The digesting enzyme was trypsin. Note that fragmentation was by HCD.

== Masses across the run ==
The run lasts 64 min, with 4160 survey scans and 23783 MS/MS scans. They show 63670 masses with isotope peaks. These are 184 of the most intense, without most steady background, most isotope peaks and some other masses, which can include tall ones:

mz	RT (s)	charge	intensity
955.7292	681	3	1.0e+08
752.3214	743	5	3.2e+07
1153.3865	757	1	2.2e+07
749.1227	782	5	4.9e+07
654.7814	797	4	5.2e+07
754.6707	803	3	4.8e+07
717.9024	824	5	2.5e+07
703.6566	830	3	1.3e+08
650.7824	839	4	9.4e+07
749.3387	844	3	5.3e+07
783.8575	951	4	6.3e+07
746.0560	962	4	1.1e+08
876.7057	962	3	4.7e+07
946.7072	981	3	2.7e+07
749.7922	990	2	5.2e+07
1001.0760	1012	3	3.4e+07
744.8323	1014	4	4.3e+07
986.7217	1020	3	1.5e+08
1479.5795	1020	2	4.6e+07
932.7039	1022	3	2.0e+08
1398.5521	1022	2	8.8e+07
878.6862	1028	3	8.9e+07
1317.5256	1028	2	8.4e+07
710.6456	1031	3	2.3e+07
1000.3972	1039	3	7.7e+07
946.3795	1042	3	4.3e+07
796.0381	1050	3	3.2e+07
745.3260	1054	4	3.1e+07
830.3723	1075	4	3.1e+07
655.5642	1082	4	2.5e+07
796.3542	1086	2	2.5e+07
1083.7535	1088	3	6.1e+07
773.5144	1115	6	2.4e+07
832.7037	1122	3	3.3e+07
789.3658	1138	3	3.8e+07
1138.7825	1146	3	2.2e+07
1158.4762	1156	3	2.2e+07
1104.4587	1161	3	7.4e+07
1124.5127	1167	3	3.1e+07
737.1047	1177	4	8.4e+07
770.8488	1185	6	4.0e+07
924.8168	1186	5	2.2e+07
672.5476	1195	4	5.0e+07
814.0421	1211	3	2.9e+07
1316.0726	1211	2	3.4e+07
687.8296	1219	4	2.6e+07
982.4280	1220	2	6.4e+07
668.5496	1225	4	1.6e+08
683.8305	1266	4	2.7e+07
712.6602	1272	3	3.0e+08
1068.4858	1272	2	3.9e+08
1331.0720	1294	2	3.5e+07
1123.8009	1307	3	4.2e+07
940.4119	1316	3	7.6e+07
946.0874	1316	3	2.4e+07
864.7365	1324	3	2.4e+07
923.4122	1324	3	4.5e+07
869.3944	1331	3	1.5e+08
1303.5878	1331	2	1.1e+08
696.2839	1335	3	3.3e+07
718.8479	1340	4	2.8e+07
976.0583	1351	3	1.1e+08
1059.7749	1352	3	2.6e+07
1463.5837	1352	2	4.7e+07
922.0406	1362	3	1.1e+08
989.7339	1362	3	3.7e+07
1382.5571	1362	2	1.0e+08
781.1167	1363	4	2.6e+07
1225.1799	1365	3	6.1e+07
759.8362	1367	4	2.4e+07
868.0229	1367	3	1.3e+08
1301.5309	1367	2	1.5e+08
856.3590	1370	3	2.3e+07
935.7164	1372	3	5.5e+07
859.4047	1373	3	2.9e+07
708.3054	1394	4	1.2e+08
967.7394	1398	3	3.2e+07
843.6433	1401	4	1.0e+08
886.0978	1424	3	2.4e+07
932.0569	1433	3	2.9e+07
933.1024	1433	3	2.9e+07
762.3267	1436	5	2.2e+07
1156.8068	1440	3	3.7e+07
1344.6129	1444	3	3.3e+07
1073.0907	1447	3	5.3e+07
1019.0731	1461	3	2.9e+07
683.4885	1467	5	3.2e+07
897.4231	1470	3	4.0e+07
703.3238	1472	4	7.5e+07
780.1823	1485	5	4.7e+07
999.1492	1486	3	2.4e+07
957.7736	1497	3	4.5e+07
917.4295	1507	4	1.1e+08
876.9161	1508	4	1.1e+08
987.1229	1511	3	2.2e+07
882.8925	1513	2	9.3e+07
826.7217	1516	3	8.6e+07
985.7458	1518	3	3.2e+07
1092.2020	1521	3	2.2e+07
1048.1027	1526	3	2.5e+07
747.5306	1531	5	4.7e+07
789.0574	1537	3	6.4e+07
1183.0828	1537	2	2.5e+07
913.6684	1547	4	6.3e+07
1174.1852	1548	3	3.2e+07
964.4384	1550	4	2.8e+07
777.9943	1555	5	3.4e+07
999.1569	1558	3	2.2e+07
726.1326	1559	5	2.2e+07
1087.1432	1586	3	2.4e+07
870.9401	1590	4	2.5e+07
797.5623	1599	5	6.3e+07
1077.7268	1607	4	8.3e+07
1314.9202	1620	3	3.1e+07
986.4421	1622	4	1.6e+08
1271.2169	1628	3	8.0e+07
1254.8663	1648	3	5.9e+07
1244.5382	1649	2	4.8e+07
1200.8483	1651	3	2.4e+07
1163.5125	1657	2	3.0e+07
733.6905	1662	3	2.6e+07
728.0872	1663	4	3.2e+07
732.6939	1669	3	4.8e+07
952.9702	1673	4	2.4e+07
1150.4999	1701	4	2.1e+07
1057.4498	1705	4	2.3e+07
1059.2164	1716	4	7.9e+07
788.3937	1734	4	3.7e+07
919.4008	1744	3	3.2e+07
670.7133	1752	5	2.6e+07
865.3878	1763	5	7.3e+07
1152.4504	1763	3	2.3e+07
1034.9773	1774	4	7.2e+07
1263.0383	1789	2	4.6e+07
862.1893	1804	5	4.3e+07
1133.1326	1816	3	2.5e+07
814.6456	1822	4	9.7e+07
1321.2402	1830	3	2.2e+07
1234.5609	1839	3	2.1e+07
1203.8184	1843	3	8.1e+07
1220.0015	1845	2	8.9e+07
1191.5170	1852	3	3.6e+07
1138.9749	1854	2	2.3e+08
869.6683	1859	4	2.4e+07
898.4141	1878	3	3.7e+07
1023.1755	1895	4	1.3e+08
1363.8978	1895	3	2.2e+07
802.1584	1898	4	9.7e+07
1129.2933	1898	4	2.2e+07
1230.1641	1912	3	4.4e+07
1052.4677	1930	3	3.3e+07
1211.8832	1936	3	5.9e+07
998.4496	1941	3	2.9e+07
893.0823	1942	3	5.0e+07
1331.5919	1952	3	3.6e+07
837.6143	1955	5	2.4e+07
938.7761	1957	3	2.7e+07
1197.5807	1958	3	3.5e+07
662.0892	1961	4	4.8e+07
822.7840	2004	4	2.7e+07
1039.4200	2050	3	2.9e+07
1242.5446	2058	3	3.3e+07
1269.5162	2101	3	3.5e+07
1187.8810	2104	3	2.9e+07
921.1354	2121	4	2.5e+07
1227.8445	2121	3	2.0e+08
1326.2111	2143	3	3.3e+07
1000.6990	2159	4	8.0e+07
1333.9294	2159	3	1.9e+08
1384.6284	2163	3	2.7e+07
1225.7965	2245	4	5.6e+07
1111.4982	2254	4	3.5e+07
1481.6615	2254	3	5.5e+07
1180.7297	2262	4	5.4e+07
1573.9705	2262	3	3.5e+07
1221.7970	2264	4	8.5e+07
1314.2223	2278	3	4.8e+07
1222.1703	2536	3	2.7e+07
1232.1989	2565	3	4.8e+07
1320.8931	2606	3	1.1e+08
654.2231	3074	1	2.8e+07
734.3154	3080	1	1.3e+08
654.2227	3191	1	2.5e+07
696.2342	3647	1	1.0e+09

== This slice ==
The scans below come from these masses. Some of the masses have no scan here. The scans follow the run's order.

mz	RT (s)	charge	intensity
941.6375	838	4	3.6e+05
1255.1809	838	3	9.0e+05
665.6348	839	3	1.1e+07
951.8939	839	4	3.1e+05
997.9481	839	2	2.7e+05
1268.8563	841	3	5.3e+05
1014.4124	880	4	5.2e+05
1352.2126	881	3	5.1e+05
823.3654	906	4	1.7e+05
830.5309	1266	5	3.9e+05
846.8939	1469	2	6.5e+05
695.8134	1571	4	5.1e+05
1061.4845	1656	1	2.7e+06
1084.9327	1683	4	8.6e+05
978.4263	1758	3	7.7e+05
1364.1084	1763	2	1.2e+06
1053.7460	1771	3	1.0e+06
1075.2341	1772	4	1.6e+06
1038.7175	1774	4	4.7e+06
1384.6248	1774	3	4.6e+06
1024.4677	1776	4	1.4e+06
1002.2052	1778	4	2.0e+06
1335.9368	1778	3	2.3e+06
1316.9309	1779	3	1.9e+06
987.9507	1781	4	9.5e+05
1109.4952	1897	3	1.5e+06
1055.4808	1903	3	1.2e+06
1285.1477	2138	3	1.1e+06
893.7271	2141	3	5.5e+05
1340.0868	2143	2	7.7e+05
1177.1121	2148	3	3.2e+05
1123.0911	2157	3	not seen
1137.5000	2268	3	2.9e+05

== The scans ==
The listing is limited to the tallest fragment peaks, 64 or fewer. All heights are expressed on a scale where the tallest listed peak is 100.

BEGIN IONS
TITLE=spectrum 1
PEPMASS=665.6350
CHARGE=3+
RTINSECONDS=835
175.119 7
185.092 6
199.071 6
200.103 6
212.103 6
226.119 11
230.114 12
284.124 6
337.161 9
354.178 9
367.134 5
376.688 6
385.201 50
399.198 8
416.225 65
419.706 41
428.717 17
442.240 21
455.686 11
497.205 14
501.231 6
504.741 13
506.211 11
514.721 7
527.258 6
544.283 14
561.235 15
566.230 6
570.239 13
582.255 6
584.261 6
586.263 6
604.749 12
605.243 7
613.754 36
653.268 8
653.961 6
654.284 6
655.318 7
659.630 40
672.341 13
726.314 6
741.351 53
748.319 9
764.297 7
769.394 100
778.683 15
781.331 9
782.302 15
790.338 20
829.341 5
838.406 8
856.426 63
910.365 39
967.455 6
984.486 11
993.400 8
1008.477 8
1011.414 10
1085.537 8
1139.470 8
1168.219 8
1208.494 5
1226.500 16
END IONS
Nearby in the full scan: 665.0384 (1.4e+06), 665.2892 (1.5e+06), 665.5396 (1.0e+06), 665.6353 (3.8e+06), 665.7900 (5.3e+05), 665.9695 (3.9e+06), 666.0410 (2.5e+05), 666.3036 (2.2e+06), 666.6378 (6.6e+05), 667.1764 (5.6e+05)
Top hit: AQHNDSEQTQSPQQPGSR
Probability: 99%
Peak annotations: y1 at 175.12 | y4 at 416.23 | y5 at 544.28 | y6 at 672.34 | y7 at 769.39 | y7^2+ at 385.20 | y8 at 856.43 | y8^2+ at 428.72 | y9 at 984.49 | y10 at 1085.54 | b2 at 200.10 | b3 at 337.16 | b5 at 566.23 | b6 at 653.27 | b7 at 782.30 | b8 at 910.37 | b8^2+ at 455.69 | b9 at 1011.41 | b9^2+ at 506.21 | b10 at 1139.47 | b10^2+ at 570.24 | b11 at 1226.50 | b11^2+ at 613.75 | b13^2+ at 726.31 | b14^2+ at 790.34 | y4-NH3 at 399.20 | y5-NH3 at 527.26 | y6-NH3 at 655.32 | y7-NH3^2+ at 376.69 | y9-NH3 at 967.46 | b7-H2O at 764.30 | b9-H2O at 993.40 | b9-H2O^2+ at 497.21 | b10-H2O^2+ at 561.24 | b11-H2O at 1208.49 | b11-H2O^2+ at 604.75 | b11-NH3^2+ at 605.24 | b14-H2O^2+ at 781.33 | prec-H2O^3+ at 659.63 | int SP at 185.09 | int QT-H2O at 212.10 | int PQ at 226.12 | int QT at 230.11 | int PQQ at 354.18 | int HND at 367.13

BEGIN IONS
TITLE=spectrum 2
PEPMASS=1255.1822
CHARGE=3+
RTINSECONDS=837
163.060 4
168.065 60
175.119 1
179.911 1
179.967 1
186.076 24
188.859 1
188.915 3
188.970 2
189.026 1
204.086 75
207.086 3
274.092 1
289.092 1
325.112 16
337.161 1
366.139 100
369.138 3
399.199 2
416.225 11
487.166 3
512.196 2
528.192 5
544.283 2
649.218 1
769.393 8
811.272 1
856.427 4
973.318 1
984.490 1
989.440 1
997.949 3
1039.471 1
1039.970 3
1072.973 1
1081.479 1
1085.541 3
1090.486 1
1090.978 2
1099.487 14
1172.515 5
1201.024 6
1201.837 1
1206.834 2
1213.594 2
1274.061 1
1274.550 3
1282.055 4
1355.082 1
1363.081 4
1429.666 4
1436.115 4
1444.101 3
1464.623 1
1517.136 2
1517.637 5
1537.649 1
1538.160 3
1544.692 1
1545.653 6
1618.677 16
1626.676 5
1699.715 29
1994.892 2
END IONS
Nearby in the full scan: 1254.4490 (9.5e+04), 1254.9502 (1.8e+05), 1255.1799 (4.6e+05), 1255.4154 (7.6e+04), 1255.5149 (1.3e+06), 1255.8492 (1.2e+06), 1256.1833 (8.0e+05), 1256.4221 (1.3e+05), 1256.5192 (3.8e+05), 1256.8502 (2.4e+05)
Top hit: AQHN[Glycan:HexNAc4Hex5Fuc1]DSEQTQSPQQPGSR
Probability: 90%
Peak annotations: y1 at 175.12 | y4 at 416.23 | y5 at 544.28 | y7 at 769.39 | y8 at 856.43 | y9 at 984.49 | y10 at 1085.54 | y11 at 1213.59 | y13 at 1429.67 | y14 at 1544.69 | b3 at 337.16 | y4-NH3 at 399.20 | HexNAc-2H2O oxonium at 168.07 | HexNAc-H2O oxonium at 186.08 | HexNAc oxonium at 204.09 | HexHexNAc oxonium at 366.14 | HexHexNAcFuc oxonium at 512.20 | Hex2HexNAc oxonium at 528.19 | Y0^2+ at 997.95 | Y1^2+ at 1099.49 | Y1+Fuc^2+ at 1172.52 | Y2^2+ at 1201.02 | Y2+Fuc^2+ at 1274.06 | Y3^2+ at 1282.06 | Y4^2+ at 1363.08 | Y5^2+ at 1444.10 | Y0 at 1994.89

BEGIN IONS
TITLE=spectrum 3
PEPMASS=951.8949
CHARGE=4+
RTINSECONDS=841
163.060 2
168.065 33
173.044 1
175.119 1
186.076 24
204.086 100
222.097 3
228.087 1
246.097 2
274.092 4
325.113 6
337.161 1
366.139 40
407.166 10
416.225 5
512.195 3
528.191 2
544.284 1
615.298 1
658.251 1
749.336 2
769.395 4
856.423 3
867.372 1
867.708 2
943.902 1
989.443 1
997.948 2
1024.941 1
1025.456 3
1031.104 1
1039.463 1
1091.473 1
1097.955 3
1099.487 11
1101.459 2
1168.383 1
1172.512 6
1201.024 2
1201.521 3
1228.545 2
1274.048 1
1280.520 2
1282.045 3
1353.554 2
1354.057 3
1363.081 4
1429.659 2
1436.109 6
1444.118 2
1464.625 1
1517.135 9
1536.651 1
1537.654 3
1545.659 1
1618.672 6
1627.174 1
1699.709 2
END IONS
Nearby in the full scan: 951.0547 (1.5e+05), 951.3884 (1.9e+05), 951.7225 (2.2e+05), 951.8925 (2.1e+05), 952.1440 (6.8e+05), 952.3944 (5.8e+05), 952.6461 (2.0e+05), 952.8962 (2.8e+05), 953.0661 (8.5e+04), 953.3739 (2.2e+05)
Top hit: AQHN[Glycan:HexNAc5Hex4Fuc1]DSEQTQSPQQPGSR
Probability: 90%
Peak annotations: y1 at 175.12 | y4 at 416.23 | y5 at 544.28 | y7 at 769.40 | y8 at 856.42 | y13 at 1429.66 | b3 at 337.16 | b16^2+ at 867.37 | HexNAc-2H2O oxonium at 168.07 | HexNAc-H2O oxonium at 186.08 | HexNAc oxonium at 204.09 | HexHexNAc oxonium at 366.14 | HexHexNAcFuc oxonium at 512.20 | Hex2HexNAc oxonium at 528.19 | Y0^2+ at 997.95 | Y1^2+ at 1099.49 | Y1+Fuc^2+ at 1172.51 | Y2^2+ at 1201.02 | Y2+Fuc^2+ at 1274.05 | Y3^2+ at 1282.05 | Y4^2+ at 1363.08 | Y5^2+ at 1444.12 | Y2^2+ M+1 at 1201.52

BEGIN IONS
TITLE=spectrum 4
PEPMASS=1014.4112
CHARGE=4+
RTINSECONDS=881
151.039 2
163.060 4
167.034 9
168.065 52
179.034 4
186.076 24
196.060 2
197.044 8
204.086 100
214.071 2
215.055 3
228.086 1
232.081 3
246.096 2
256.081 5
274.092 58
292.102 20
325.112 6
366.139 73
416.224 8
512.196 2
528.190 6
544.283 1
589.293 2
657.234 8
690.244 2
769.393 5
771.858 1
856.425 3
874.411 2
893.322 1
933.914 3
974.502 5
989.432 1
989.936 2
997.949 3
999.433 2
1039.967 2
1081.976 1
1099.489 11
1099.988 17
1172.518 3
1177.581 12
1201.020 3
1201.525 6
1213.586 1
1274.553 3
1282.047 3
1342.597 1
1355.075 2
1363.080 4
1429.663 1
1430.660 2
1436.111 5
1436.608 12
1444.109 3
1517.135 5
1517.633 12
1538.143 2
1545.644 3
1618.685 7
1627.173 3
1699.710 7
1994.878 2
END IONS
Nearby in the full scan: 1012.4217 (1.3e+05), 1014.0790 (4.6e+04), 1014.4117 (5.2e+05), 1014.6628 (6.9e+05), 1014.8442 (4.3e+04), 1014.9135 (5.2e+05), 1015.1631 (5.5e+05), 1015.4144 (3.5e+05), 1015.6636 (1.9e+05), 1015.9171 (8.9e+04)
Top hit: AQHN[Glycan:HexNAc4Hex5Fuc1NeuAc1]DSEQTQSPQQPGSR
Probability: 90%
Peak annotations: y4 at 416.22 | y5 at 544.28 | y7 at 769.39 | y8 at 856.43 | y11 at 1213.59 | y13 at 1429.66 | HexNAc-2H2O oxonium at 168.07 | HexNAc-H2O oxonium at 186.08 | HexNAc oxonium at 204.09 | NeuAc-H2O oxonium at 274.09 | NeuAc oxonium at 292.10 | HexHexNAc oxonium at 366.14 | HexHexNAcFuc oxonium at 512.20 | Hex2HexNAc oxonium at 528.19 | HexHexNAcNeuAc oxonium at 657.23 | Y0^2+ at 997.95 | Y1^2+ at 1099.49 | Y1+Fuc^2+ at 1172.52 | Y2^2+ at 1201.02 | Y3^2+ at 1282.05 | Y4^2+ at 1363.08 | Y5^2+ at 1444.11 | Y0 at 1994.88 | Y1^2+ M+1 at 1099.99 | Y2^2+ M+1 at 1201.53 | y13 M+1 at 1430.66

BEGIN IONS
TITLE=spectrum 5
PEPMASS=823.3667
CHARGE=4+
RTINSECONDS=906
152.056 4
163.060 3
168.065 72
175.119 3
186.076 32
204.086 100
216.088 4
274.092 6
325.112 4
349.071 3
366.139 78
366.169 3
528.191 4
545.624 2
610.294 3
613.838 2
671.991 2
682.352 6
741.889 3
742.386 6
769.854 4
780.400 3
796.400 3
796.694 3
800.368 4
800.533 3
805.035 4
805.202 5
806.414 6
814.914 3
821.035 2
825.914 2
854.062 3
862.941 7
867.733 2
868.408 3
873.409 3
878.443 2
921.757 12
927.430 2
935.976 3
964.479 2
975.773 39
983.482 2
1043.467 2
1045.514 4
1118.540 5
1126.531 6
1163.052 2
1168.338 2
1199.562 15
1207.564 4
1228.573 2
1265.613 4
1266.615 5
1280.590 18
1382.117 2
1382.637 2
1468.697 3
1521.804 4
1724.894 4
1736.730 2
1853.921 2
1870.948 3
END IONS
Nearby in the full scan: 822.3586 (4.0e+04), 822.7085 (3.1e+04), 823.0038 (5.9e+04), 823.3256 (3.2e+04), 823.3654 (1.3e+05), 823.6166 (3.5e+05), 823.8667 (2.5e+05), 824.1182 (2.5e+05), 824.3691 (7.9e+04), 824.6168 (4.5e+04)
Top hit: KKPN[Glycan:HexNAc4Hex5Fuc1]ATAEPTPPDR
Probability: 90%
Peak annotations: y1 at 175.12 | y6 at 682.35 | y9 at 983.48 | y12 at 1265.61 | HexNAc-2H2O oxonium at 168.07 | HexNAc-H2O oxonium at 186.08 | HexNAc oxonium at 204.09 | HexHexNAc oxonium at 366.14 | Hex2HexNAc oxonium at 528.19 | Y1^2+ at 862.94 | Y1+Fuc^2+ at 935.98 | Y2^2+ at 964.48 | Y3^2+ at 1045.51 | Y4^2+ at 1126.53 | Y5^2+ at 1207.56 | Y0 at 1521.80 | Y1 at 1724.89 | Y1+Fuc at 1870.95 | y12 M+1 at 1266.62

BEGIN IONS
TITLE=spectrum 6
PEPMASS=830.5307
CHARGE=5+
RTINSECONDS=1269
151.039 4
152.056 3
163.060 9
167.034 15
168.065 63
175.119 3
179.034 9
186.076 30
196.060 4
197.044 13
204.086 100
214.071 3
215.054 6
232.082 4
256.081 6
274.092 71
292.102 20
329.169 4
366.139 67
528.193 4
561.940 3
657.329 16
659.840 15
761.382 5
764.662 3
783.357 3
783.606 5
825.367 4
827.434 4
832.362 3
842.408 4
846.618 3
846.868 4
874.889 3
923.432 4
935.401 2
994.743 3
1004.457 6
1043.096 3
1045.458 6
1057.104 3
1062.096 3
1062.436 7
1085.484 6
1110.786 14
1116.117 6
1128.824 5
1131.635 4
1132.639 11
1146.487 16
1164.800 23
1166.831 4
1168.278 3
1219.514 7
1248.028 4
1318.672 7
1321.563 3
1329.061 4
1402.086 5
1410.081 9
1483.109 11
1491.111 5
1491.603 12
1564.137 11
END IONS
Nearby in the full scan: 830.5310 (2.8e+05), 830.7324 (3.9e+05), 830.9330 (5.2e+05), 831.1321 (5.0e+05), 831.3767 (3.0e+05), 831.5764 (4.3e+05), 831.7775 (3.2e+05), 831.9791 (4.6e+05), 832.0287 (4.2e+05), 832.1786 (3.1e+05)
Top hit: not identified

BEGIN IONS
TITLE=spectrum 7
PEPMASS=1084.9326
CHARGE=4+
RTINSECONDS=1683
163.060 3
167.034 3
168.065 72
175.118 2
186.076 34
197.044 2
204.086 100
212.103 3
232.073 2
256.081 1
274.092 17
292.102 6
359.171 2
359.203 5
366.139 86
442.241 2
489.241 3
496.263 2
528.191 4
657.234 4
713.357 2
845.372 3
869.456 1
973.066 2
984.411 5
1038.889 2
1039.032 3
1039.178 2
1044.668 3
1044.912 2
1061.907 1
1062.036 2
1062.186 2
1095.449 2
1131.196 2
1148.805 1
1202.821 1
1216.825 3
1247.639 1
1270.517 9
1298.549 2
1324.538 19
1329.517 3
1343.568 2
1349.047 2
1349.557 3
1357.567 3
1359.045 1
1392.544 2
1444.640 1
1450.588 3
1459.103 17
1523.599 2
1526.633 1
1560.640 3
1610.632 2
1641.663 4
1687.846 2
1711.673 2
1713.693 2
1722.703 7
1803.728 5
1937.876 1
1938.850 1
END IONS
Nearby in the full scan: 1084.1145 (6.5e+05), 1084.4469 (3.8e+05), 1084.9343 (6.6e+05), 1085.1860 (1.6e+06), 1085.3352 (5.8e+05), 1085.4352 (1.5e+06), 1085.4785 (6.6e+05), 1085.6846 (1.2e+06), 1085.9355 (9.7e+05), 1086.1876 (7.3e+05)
Top hit: C[Carbamidomethyl]APNFWNLTSGHGC[Carbamidomethyl]QPC[Carbamidomethyl]AC[Carbamidomethyl]HPSR with an N-glycan of about 1623 Da, composition not settled
Probability: 90%
Peak annotations: y1 at 175.12 | y3 at 359.20 | y4 at 496.26 | y8 at 984.41 | y11 at 1329.52 | y13 at 1523.60 | y14 at 1610.63 | y15 at 1711.67 | b2 at 232.07 | b22^2+ at 1270.52 | y9-NH3 at 1095.45 | b15-NH3 at 1713.69 | HexNAc-2H2O oxonium at 168.07 | HexNAc-H2O oxonium at 186.08 | HexNAc oxonium at 204.09 | HexHexNAc oxonium at 366.14 | Hex2HexNAc oxonium at 528.19 | Y1^3+ at 973.07 | Y4^3+ at 1148.81 | Y5^3+ at 1202.82 | Y0^2+ at 1357.57 | Y1^2+ at 1459.10 | Y2^2+ at 1560.64 | Y3^2+ at 1641.66 | Y4^2+ at 1722.70 | Y5^2+ at 1803.73 | int PN at 212.10 | int PNF at 359.17

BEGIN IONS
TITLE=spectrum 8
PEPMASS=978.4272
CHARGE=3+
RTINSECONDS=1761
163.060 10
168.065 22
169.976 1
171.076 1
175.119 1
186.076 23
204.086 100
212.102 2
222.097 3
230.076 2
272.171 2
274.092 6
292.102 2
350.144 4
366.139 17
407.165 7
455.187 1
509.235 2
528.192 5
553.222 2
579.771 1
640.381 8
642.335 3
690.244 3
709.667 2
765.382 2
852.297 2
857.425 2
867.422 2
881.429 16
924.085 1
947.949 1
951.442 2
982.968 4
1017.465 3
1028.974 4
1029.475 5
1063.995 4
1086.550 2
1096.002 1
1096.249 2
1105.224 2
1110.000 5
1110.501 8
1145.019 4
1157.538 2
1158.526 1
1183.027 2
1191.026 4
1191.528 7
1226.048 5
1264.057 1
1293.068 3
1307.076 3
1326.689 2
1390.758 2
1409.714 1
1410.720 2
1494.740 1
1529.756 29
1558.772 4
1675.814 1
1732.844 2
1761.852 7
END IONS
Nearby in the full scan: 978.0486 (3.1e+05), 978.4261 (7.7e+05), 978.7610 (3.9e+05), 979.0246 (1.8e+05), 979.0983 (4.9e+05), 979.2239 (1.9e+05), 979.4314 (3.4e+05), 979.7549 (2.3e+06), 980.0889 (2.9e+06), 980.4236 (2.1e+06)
Top hit: LENITNPWSPR plus an N-glycan near 1607 Da; its composition is open
Probability: 90%
Peak annotations: y1 at 175.12 | y2 at 272.17 | y5 at 642.34 | y7 at 857.43 | b7-NH3 at 765.38 | b8-NH3 at 951.44 | HexNAc-2H2O oxonium at 168.07 | HexNAc-H2O oxonium at 186.08 | HexNAc oxonium at 204.09 | HexHexNAc oxonium at 366.14 | Hex2HexNAc oxonium at 528.19 | Y3^2+ at 947.95 | Y4^2+ at 1028.97 | Y5^2+ at 1110.00 | Y0 at 1326.69 | Y1 at 1529.76 | Y1+Fuc at 1675.81 | Y2 at 1732.84 | int NP at 212.10 | Y4^2+ M+1 at 1029.48 | Y5^2+ M+1 at 1110.50

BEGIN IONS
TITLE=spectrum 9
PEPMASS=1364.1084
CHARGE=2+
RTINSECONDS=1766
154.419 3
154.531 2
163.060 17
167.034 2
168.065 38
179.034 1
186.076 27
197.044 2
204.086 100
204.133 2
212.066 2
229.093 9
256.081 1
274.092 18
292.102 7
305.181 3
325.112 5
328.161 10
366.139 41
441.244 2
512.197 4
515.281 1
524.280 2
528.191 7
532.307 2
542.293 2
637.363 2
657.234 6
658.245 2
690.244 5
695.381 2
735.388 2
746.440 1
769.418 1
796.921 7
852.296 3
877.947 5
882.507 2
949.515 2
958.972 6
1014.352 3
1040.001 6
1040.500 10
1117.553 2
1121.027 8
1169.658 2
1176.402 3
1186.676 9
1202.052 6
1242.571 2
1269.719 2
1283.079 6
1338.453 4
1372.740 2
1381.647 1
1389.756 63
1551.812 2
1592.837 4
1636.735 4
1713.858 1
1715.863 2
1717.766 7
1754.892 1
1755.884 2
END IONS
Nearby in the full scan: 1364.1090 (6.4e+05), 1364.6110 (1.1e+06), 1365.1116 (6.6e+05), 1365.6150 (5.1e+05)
Top hit: NNVITLNITGK carrying about 1541 Da of N-glycan of unsettled composition
Probability: 90%
Peak annotations: y2 at 204.13 | y3 at 305.18 | y5 at 532.31 | y7 at 746.44 | b2 at 229.09 | b3 at 328.16 | b4 at 441.24 | b5 at 542.29 | b7 at 769.42 | b8 at 882.51 | y5-NH3 at 515.28 | b2-NH3 at 212.07 | b5-H2O at 524.28 | b6-H2O at 637.36 | HexNAc-2H2O oxonium at 168.07 | HexNAc-H2O oxonium at 186.08 | HexNAc oxonium at 204.09 | HexHexNAc oxonium at 366.14 | Hex2HexNAc oxonium at 528.19 | Y1^2+ at 695.38 | Y2^2+ at 796.92 | Y3^2+ at 877.95 | Y4^2+ at 958.97 | Y5^2+ at 1040.00 | Y0 at 1186.68 | Y1 at 1389.76 | Y2 at 1592.84 | Y3 at 1754.89 | Y5^2+ M+1 at 1040.50 | Y3 M+1 at 1755.88

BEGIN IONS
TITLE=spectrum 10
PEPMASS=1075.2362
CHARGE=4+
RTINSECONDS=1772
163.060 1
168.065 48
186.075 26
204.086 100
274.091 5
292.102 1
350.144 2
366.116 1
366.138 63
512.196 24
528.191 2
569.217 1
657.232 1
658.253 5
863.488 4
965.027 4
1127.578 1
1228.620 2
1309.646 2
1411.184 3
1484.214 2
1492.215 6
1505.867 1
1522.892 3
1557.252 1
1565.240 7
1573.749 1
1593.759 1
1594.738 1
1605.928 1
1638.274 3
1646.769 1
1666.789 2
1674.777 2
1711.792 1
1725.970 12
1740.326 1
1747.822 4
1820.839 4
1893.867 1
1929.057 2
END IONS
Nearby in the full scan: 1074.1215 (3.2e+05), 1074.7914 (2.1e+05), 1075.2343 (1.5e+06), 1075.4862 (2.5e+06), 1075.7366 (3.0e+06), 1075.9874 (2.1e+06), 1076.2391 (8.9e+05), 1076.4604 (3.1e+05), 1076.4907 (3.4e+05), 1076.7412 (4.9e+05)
Top hit: unknown

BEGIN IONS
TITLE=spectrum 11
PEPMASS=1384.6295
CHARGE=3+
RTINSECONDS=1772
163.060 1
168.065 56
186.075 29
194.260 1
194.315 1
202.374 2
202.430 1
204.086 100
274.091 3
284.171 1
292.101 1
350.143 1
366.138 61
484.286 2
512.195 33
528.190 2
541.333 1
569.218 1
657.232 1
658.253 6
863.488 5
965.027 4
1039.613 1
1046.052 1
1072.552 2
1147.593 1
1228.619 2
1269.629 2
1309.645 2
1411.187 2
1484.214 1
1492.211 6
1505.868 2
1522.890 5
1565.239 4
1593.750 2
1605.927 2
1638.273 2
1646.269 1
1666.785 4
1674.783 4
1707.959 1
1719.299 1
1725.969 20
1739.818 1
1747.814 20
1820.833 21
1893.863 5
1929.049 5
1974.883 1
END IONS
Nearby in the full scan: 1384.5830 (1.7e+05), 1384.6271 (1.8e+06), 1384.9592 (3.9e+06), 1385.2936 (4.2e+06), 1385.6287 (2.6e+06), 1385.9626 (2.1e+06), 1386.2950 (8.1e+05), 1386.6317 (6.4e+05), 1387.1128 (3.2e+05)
Top hit: VVTVAALGTN[Glycan:HexNAc6Hex6Fuc1NeuAc1]ISIHK selected as M+1
Probability: 90%
Peak annotations: y2 at 284.17 | y4 at 484.29 | b6 at 541.33 | b11 at 1039.61 | HexNAc-2H2O oxonium at 168.07 | HexNAc-H2O oxonium at 186.08 | HexNAc oxonium at 204.09 | NeuAc-H2O oxonium at 274.09 | NeuAc oxonium at 292.10 | HexHexNAc oxonium at 366.14 | HexHexNAcFuc oxonium at 512.20 | Hex2HexNAc oxonium at 528.19 | HexHexNAcNeuAc oxonium at 657.23 | Y1^2+ at 863.49 | Y2^2+ at 965.03 | Y3^2+ at 1046.05 | Y0 at 1522.89 | Y1 at 1725.97 | Y2 at 1929.05

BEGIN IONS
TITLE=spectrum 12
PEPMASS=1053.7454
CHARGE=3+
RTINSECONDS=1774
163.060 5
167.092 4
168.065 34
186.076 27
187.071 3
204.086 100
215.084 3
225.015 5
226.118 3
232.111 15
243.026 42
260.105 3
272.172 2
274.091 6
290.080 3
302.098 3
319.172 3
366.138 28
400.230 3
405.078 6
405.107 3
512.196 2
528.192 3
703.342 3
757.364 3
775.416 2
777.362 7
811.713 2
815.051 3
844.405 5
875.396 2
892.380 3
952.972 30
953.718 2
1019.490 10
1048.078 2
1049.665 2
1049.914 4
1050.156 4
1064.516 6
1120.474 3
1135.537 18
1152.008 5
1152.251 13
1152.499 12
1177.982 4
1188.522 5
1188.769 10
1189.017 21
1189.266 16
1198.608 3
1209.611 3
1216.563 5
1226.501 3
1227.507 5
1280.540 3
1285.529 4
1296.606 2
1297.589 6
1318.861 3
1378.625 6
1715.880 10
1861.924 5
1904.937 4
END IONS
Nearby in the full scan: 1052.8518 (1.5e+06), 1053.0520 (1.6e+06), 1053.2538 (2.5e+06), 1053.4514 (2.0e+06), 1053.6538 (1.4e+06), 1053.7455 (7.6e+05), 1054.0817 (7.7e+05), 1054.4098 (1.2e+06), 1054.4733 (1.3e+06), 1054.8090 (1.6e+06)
Top hit: DGEC[Carbamidomethyl]EDVDEC[Carbamidomethyl]AMGTHTC[Carbamidomethyl]QPGFLC[Carbamidomethyl]QNTK
Probability: 60%
Competing matches: other [40%]
Peak annotations: y9 at 1064.52 | y19^2+ at 1120.47 | y20^2+ at 1177.98 | y21^2+ at 1227.51 | b3 at 302.10

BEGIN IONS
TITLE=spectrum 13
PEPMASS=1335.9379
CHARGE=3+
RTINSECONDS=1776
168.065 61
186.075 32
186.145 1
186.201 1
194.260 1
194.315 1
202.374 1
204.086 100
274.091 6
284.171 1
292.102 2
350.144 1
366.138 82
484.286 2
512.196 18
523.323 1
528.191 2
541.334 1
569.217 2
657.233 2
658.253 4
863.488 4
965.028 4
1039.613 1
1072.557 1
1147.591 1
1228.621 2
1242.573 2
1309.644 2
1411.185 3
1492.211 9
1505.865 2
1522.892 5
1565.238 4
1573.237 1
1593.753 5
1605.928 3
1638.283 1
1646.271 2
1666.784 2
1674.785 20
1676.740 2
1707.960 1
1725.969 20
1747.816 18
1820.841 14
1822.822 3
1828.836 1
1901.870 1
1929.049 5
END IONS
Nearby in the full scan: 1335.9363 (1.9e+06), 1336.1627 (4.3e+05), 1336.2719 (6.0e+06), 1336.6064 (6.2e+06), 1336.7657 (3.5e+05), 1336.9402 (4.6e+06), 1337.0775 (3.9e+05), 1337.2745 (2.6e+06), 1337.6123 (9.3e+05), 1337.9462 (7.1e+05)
Top hit: VVTVAALGTNISIHK plus an N-glycan near 2483 Da; its composition is open
Probability: 90%
Peak annotations: y2 at 284.17 | y4 at 484.29 | b6 at 541.33 | b11 at 1039.61 | b6-H2O at 523.32 | HexNAc-2H2O oxonium at 168.07 | HexNAc-H2O oxonium at 186.08 | HexNAc oxonium at 204.09 | HexHexNAc oxonium at 366.14 | HexHexNAcFuc oxonium at 512.20 | Hex2HexNAc oxonium at 528.19 | Y1^2+ at 863.49 | Y2^2+ at 965.03 | Y0 at 1522.89 | Y1 at 1725.97 | Y2 at 1929.05

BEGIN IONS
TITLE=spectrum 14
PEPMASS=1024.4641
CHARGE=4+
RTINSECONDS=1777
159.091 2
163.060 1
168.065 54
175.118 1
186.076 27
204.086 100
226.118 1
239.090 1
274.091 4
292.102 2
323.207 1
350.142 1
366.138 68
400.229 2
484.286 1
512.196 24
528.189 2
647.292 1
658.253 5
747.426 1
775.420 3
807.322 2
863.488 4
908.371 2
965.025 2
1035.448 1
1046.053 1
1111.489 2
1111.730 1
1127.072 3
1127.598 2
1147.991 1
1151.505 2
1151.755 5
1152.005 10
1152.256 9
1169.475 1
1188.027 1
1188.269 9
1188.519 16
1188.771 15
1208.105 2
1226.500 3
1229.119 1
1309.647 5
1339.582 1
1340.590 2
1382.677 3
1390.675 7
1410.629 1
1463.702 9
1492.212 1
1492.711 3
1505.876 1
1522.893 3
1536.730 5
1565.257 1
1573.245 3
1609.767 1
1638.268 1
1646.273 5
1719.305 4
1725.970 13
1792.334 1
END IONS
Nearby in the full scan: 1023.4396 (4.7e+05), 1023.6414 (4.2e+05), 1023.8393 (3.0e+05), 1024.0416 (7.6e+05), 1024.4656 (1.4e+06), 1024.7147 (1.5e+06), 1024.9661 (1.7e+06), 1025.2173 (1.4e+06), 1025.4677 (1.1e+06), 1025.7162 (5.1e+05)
Top hit: no confident match

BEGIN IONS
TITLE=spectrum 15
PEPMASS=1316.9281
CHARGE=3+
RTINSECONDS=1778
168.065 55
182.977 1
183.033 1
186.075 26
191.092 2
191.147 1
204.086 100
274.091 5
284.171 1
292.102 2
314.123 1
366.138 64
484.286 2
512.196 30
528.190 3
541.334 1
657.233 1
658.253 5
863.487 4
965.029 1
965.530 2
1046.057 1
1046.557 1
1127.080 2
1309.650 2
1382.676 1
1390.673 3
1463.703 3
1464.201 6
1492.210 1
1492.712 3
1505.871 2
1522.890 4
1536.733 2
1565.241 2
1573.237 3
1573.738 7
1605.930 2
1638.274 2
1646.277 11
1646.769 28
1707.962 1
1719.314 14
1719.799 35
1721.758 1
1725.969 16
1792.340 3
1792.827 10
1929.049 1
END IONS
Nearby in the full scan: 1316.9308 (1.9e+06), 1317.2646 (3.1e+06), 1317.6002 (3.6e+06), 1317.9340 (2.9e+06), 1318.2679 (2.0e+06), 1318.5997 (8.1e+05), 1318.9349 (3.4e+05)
Top hit: VVTVAALGTN[Glycan:HexNAc5Hex6Fuc1NeuAc1]ISIHK selected as M+1
Probability: 90%
Peak annotations: y2 at 284.17 | y4 at 484.29 | b6 at 541.33 | y9-NH3 at 965.53 | HexNAc-2H2O oxonium at 168.07 | HexNAc-H2O oxonium at 186.08 | HexNAc oxonium at 204.09 | NeuAc-H2O oxonium at 274.09 | NeuAc oxonium at 292.10 | HexHexNAc oxonium at 366.14 | HexHexNAcFuc oxonium at 512.20 | Hex2HexNAc oxonium at 528.19 | HexHexNAcNeuAc oxonium at 657.23 | Y1^2+ at 863.49 | Y2^2+ at 965.03 | Y3^2+ at 1046.06 | Y4^2+ at 1127.08 | Y0 at 1522.89 | Y1 at 1725.97 | Y2 at 1929.05 | Y3^2+ M+1 at 1046.56

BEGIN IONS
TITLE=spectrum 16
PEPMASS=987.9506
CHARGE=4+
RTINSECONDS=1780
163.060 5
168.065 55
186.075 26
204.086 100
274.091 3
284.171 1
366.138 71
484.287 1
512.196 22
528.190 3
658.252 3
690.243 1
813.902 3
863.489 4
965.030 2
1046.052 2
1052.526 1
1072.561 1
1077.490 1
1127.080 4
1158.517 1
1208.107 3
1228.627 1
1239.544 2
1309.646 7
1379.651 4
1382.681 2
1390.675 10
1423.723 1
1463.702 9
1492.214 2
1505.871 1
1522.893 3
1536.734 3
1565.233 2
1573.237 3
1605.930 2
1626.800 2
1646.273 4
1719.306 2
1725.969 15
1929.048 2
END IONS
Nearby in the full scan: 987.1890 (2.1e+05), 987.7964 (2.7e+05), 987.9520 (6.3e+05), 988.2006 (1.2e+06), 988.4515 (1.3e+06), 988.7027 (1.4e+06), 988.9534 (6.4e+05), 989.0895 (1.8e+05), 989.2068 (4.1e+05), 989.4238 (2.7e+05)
Top hit: none found

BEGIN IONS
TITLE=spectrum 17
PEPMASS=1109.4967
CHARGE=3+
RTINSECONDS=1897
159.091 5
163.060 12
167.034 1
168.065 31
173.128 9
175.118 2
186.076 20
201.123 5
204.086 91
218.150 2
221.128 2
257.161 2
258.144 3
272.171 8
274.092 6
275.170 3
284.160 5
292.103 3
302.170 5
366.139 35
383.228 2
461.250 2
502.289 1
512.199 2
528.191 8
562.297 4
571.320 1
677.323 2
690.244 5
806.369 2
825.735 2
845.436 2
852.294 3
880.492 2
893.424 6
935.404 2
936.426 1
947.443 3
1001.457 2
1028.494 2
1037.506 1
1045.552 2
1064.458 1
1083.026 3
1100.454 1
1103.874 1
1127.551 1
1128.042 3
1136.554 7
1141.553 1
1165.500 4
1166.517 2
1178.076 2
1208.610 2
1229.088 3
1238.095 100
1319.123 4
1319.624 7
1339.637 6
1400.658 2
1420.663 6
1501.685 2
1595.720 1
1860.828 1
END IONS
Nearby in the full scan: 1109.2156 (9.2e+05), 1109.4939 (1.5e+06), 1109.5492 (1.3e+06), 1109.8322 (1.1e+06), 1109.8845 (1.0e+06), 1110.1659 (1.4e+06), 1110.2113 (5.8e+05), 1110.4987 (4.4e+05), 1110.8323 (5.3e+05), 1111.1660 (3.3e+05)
Top hit: SITVTLGAHNITEEEDTWQK, glycosylated (about 1054 Da of glycan, composition uncertain)
Probability: 90%
Peak annotations: y2 at 275.17 | y3 at 461.25 | y4 at 562.30 | y5 at 677.32 | y6 at 806.37 | y7 at 935.40 | y8 at 1064.46 | y9 at 1165.50 | b2 at 201.12 | b3 at 302.17 | b5 at 502.29 | b9 at 880.49 | y2-H2O at 257.16 | y2-NH3 at 258.14 | b3-H2O at 284.16 | b4-H2O at 383.23 | a2 at 173.13 | HexNAc-2H2O oxonium at 168.07 | HexNAc-H2O oxonium at 186.08 | HexNAc oxonium at 204.09 | HexHexNAc oxonium at 366.14 | Hex2HexNAc oxonium at 528.19 | Y1^3+ at 825.74 | Y2^3+ at 893.42 | Y3^3+ at 947.44 | Y4^3+ at 1001.46 | Y0^2+ at 1136.55 | Y1^2+ at 1238.10 | Y2^2+ at 1339.64 | Y3^2+ at 1420.66 | Y4^2+ at 1501.69 | W immonium at 159.09

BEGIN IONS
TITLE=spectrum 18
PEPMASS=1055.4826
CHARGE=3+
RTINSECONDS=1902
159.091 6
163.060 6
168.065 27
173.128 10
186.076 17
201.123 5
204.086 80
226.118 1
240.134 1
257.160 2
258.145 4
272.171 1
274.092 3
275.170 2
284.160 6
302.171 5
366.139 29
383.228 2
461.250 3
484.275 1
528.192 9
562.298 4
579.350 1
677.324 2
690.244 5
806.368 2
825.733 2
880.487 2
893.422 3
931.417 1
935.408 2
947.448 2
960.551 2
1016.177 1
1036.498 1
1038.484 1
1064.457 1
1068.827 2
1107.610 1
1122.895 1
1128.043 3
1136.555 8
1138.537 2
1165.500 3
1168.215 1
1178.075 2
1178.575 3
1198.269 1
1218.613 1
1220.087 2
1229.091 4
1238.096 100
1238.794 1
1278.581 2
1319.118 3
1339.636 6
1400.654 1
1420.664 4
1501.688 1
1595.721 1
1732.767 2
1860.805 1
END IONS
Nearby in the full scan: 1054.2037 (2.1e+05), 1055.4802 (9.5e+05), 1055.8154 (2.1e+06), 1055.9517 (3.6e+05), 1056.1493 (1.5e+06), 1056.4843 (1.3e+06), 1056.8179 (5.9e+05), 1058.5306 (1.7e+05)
Top hit: SITVTLGAHN[Glycan:HexNAc2Hex3]ITEEEDTWQK
Probability: 90%
Peak annotations: y2 at 275.17 | y3 at 461.25 | y4 at 562.30 | y5 at 677.32 | y6 at 806.37 | y7 at 935.41 | y8 at 1064.46 | y9 at 1165.50 | y10 at 1278.58 | y18^2+ at 1036.50 | b2 at 201.12 | b3 at 302.17 | b9 at 880.49 | b11 at 1107.61 | y2-H2O at 257.16 | y2-NH3 at 258.15 | b3-H2O at 284.16 | b4-H2O at 383.23 | b5-H2O at 484.28 | a2 at 173.13 | HexNAc-2H2O oxonium at 168.07 | HexNAc-H2O oxonium at 186.08 | HexNAc oxonium at 204.09 | HexHexNAc oxonium at 366.14 | Hex2HexNAc oxonium at 528.19 | Y1^3+ at 825.73 | Y2^3+ at 893.42 | Y3^3+ at 947.45 | Y0^2+ at 1136.56 | Y1^2+ at 1238.10 | Y2^2+ at 1339.64 | Y3^2+ at 1420.66 | Y4^2+ at 1501.69 | W immonium at 159.09

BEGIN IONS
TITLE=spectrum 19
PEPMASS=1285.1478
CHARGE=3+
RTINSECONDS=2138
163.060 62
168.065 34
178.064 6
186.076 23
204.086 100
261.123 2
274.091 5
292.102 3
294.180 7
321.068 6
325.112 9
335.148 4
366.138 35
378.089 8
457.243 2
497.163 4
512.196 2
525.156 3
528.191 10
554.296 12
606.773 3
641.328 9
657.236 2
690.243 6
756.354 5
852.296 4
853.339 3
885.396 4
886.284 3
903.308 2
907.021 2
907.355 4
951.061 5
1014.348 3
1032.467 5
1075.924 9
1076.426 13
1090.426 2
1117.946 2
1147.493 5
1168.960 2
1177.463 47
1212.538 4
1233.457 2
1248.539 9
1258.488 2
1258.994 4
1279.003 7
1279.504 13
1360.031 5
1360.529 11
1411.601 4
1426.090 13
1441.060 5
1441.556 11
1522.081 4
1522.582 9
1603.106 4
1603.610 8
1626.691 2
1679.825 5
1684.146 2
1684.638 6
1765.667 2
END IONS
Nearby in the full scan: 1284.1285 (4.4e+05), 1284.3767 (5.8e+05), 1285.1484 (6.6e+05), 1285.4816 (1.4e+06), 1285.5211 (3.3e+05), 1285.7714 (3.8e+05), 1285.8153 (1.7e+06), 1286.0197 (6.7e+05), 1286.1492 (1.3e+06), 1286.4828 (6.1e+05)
Top hit: C[Carbamidomethyl]C[Carbamidomethyl]GFTNYTDFEDSPYFK, glycosylated (about 1703 Da of glycan, composition uncertain)
Probability: 90%
Peak annotations: y2 at 294.18 | y3 at 457.24 | y4 at 554.30 | y5 at 641.33 | y6 at 756.35 | y7 at 885.40 | y8 at 1032.47 | y9 at 1147.49 | y10 at 1248.54 | y11 at 1411.60 | y13 at 1626.69 | b2 at 321.07 | b3 at 378.09 | b4 at 525.16 | b7 at 903.31 | b7-NH3 at 886.28 | a4 at 497.16 | HexNAc-2H2O oxonium at 168.07 | HexNAc-H2O oxonium at 186.08 | HexNAc oxonium at 204.09 | HexHexNAc oxonium at 366.14 | Hex2HexNAc oxonium at 528.19 | Y3^3+ at 907.02 | Y0^2+ at 1075.92 | Y1^2+ at 1177.46 | Y2^2+ at 1279.00 | Y3^2+ at 1360.03 | Y4^2+ at 1441.06 | Y5^2+ at 1522.08 | int PY at 261.12 | Y3^3+ M+1 at 907.36 | Y0^2+ M+1 at 1076.43 | Y2^2+ M+1 at 1279.50 | Y3^2+ M+1 at 1360.53 | Y4^2+ M+1 at 1441.56 | Y5^2+ M+1 at 1522.58

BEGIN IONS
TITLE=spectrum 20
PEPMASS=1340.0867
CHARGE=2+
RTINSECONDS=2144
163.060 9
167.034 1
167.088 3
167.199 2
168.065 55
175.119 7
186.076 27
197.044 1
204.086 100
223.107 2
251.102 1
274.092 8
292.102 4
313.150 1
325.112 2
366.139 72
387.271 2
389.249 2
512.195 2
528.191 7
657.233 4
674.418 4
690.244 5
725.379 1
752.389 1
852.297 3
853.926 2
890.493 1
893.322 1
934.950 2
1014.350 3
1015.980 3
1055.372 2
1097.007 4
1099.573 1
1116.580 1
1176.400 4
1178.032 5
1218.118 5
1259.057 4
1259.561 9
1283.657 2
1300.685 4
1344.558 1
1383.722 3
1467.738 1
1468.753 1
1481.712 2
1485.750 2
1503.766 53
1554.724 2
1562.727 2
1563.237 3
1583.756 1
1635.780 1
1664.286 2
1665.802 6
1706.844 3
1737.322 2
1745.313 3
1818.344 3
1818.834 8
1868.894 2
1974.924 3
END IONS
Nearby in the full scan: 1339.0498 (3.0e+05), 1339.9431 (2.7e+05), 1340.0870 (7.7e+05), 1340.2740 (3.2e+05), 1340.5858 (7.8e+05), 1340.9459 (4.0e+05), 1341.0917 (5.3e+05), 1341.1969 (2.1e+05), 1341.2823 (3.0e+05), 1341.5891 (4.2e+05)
Top hit: SYFSSLNLTIR carrying about 1378 Da of N-glycan of unsettled composition
Probability: 90%
Peak annotations: y1 at 175.12 | y3 at 389.25 | b2 at 251.10 | a2 at 223.11 | HexNAc-2H2O oxonium at 168.07 | HexNAc-H2O oxonium at 186.08 | HexNAc oxonium at 204.09 | HexHexNAc oxonium at 366.14 | Hex2HexNAc oxonium at 528.19 | Y1^2+ at 752.39 | Y2^2+ at 853.93 | Y3^2+ at 934.95 | Y4^2+ at 1015.98 | Y5^2+ at 1097.01 | Y0 at 1300.69 | Y1 at 1503.77 | Y2 at 1706.84 | Y3 at 1868.89

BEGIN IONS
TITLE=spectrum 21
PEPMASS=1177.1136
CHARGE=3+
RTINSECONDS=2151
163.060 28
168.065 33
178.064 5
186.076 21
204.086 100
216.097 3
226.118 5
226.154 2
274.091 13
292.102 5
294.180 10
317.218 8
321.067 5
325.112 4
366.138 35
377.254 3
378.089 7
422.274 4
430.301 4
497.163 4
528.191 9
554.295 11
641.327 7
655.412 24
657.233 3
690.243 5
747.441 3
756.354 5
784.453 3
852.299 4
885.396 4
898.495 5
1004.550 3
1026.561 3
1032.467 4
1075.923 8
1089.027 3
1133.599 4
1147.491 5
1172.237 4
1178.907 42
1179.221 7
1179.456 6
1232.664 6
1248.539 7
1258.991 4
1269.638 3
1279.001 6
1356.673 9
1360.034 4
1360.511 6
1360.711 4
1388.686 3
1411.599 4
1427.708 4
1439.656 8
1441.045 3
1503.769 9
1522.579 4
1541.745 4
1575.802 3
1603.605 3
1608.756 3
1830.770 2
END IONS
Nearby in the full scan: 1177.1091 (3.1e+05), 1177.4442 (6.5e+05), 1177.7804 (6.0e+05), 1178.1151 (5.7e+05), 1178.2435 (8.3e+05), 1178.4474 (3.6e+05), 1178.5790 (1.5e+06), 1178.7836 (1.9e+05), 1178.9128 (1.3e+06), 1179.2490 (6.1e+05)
Top hit: C[Carbamidomethyl]C[Carbamidomethyl]GFTNYTDFEDSPYFK plus an N-glycan near 1378 Da; its composition is open
Probability: 90%
Peak annotations: y2 at 294.18 | y4 at 554.30 | y5 at 641.33 | y6 at 756.35 | y7 at 885.40 | y8 at 1032.47 | y9 at 1147.49 | y10 at 1248.54 | y11 at 1411.60 | y15 at 1830.77 | b2 at 321.07 | b3 at 378.09 | HexNAc-2H2O oxonium at 168.07 | HexNAc-H2O oxonium at 186.08 | HexNAc oxonium at 204.09 | HexHexNAc oxonium at 366.14 | Hex2HexNAc oxonium at 528.19 | Y0^2+ at 1075.92 | Y2^2+ at 1279.00 | Y3^2+ at 1360.03 | Y4^2+ at 1441.05 | int TN at 216.10

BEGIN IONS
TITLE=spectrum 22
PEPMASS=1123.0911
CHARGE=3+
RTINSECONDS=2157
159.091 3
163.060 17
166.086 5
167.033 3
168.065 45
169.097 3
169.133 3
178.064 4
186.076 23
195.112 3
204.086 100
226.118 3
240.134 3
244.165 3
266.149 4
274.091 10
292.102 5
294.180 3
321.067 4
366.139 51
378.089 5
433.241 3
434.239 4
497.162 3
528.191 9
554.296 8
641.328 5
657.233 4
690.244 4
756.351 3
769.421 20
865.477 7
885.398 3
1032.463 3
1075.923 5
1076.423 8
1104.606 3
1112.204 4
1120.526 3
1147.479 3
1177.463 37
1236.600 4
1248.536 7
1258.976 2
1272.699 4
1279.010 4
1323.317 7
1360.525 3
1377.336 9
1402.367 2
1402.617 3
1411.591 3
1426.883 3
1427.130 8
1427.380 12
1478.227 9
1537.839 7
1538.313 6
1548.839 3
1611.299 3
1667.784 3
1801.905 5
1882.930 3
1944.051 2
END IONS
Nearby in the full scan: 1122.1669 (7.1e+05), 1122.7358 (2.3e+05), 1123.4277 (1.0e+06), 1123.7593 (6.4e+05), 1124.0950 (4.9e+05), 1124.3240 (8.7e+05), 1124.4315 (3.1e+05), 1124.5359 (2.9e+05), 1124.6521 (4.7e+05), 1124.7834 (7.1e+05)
Top hit: C[Carbamidomethyl]C[Carbamidomethyl]GFTNYTDFEDSPYFK plus an N-glycan near 1216 Da; its composition is open
Probability: 90%
Peak annotations: y2 at 294.18 | y4 at 554.30 | y5 at 641.33 | y6 at 756.35 | y7 at 885.40 | y8 at 1032.46 | y10 at 1248.54 | y11 at 1411.59 | b2 at 321.07 | b3 at 378.09 | HexNAc-2H2O oxonium at 168.07 | HexNAc-H2O oxonium at 186.08 | HexNAc oxonium at 204.09 | HexHexNAc oxonium at 366.14 | Hex2HexNAc oxonium at 528.19 | Y0^2+ at 1075.92 | Y1^2+ at 1177.46 | Y2^2+ at 1279.01 | Y0^2+ M+1 at 1076.42

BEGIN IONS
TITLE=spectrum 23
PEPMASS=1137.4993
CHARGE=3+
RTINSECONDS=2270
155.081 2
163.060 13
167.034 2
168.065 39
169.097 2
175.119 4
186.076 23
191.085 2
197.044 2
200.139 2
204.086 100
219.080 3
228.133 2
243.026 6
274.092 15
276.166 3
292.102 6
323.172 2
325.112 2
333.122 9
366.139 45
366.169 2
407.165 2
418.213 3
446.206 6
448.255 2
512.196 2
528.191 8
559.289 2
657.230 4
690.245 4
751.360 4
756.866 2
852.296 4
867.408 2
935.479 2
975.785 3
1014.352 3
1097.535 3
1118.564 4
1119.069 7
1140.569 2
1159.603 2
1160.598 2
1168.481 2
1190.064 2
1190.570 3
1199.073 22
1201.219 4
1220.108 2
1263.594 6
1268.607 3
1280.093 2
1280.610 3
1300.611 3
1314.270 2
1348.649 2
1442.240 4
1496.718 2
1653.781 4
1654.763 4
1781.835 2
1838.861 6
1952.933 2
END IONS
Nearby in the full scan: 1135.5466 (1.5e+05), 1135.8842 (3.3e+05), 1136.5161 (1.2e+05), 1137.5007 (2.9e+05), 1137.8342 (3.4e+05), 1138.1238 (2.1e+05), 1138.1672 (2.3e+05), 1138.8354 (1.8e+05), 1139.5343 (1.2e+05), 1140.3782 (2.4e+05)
Top hit: SMNLIGQGTFSYYAISNATR carrying about 1216 Da of N-glycan of unsettled composition
Probability: 90%
Peak annotations: y1 at 175.12 | y2 at 276.17 | b2 at 219.08 | b3 at 333.12 | b4 at 446.21 | b5 at 559.29 | a2 at 191.09 | a4 at 418.21 | HexNAc-2H2O oxonium at 168.07 | HexNAc-H2O oxonium at 186.08 | HexNAc oxonium at 204.09 | HexHexNAc oxonium at 366.14 | Hex2HexNAc oxonium at 528.19 | Y2^3+ at 867.41 | Y0^2+ at 1097.54 | Y1^2+ at 1199.07 | Y2^2+ at 1300.61 | int NL-CO at 200.14 | int NL at 228.13

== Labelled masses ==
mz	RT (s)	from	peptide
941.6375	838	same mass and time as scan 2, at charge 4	AQHN[Glycan:HexNAc4Hex5Fuc1]DSEQTQSPQQPGSR
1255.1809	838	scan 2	AQHN[Glycan:HexNAc4Hex5Fuc1]DSEQTQSPQQPGSR
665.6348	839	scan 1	AQHNDSEQTQSPQQPGSR
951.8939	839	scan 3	AQHN[Glycan:HexNAc5Hex4Fuc1]DSEQTQSPQQPGSR
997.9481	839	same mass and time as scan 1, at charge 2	AQHNDSEQTQSPQQPGSR
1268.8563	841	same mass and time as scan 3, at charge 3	AQHN[Glycan:HexNAc5Hex4Fuc1]DSEQTQSPQQPGSR
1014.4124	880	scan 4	AQHN[Glycan:HexNAc4Hex5Fuc1NeuAc1]DSEQTQSPQQPGSR
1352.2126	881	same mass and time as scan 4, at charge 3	AQHN[Glycan:HexNAc4Hex5Fuc1NeuAc1]DSEQTQSPQQPGSR
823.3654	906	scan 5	KKPN[Glycan:HexNAc4Hex5Fuc1]ATAEPTPPDR
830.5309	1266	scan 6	unlabelled
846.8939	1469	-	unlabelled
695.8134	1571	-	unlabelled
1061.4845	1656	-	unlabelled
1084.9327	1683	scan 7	C[Carbamidomethyl]APNFWNLTSGHGC[Carbamidomethyl]QPC[Carbamidomethyl]AC[Carbamidomethyl]HPSR carrying about 1623 Da of N-glycan of unsettled composition
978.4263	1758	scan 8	LENITNPWSPR, glycosylated (about 1607 Da of glycan, composition uncertain)
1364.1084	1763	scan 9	NNVITLNITGK plus an N-glycan near 1541 Da; its composition is open
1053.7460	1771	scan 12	DGEC[Carbamidomethyl]EDVDEC[Carbamidomethyl]AMGTHTC[Carbamidomethyl]QPGFLC[Carbamidomethyl]QNTK (uncertain)
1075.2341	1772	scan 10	unlabelled
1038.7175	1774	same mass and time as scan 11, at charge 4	VVTVAALGTN[Glycan:HexNAc6Hex6Fuc1NeuAc1]ISIHK selected as M+1
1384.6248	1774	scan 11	VVTVAALGTN[Glycan:HexNAc6Hex6Fuc1NeuAc1]ISIHK selected as M+1
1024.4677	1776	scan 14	unlabelled
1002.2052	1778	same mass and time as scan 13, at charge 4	VVTVAALGTNISIHK, glycosylated (about 2483 Da of glycan, composition uncertain)
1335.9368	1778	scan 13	VVTVAALGTNISIHK with an N-glycan of about 2483 Da, composition not settled
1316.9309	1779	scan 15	VVTVAALGTN[Glycan:HexNAc5Hex6Fuc1NeuAc1]ISIHK selected as M+1
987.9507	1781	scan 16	unlabelled
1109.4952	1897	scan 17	SITVTLGAHNITEEEDTWQK, glycosylated (about 1054 Da of glycan, composition uncertain)
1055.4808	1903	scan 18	SITVTLGAHN[Glycan:HexNAc2Hex3]ITEEEDTWQK
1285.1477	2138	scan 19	C[Carbamidomethyl]C[Carbamidomethyl]GFTNYTDFEDSPYFK with an N-glycan of about 1703 Da, composition not settled
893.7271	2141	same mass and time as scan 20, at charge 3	SYFSSLNLTIR, glycosylated (about 1378 Da of glycan, composition uncertain)
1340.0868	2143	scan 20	SYFSSLNLTIR, glycosylated (about 1378 Da of glycan, composition uncertain)
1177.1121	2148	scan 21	C[Carbamidomethyl]C[Carbamidomethyl]GFTNYTDFEDSPYFK carrying about 1378 Da of N-glycan of unsettled composition
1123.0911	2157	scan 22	C[Carbamidomethyl]C[Carbamidomethyl]GFTNYTDFEDSPYFK with an N-glycan of about 1216 Da, composition not settled
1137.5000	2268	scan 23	SMNLIGQGTFSYYAISNATR, glycosylated (about 1216 Da of glycan, composition uncertain)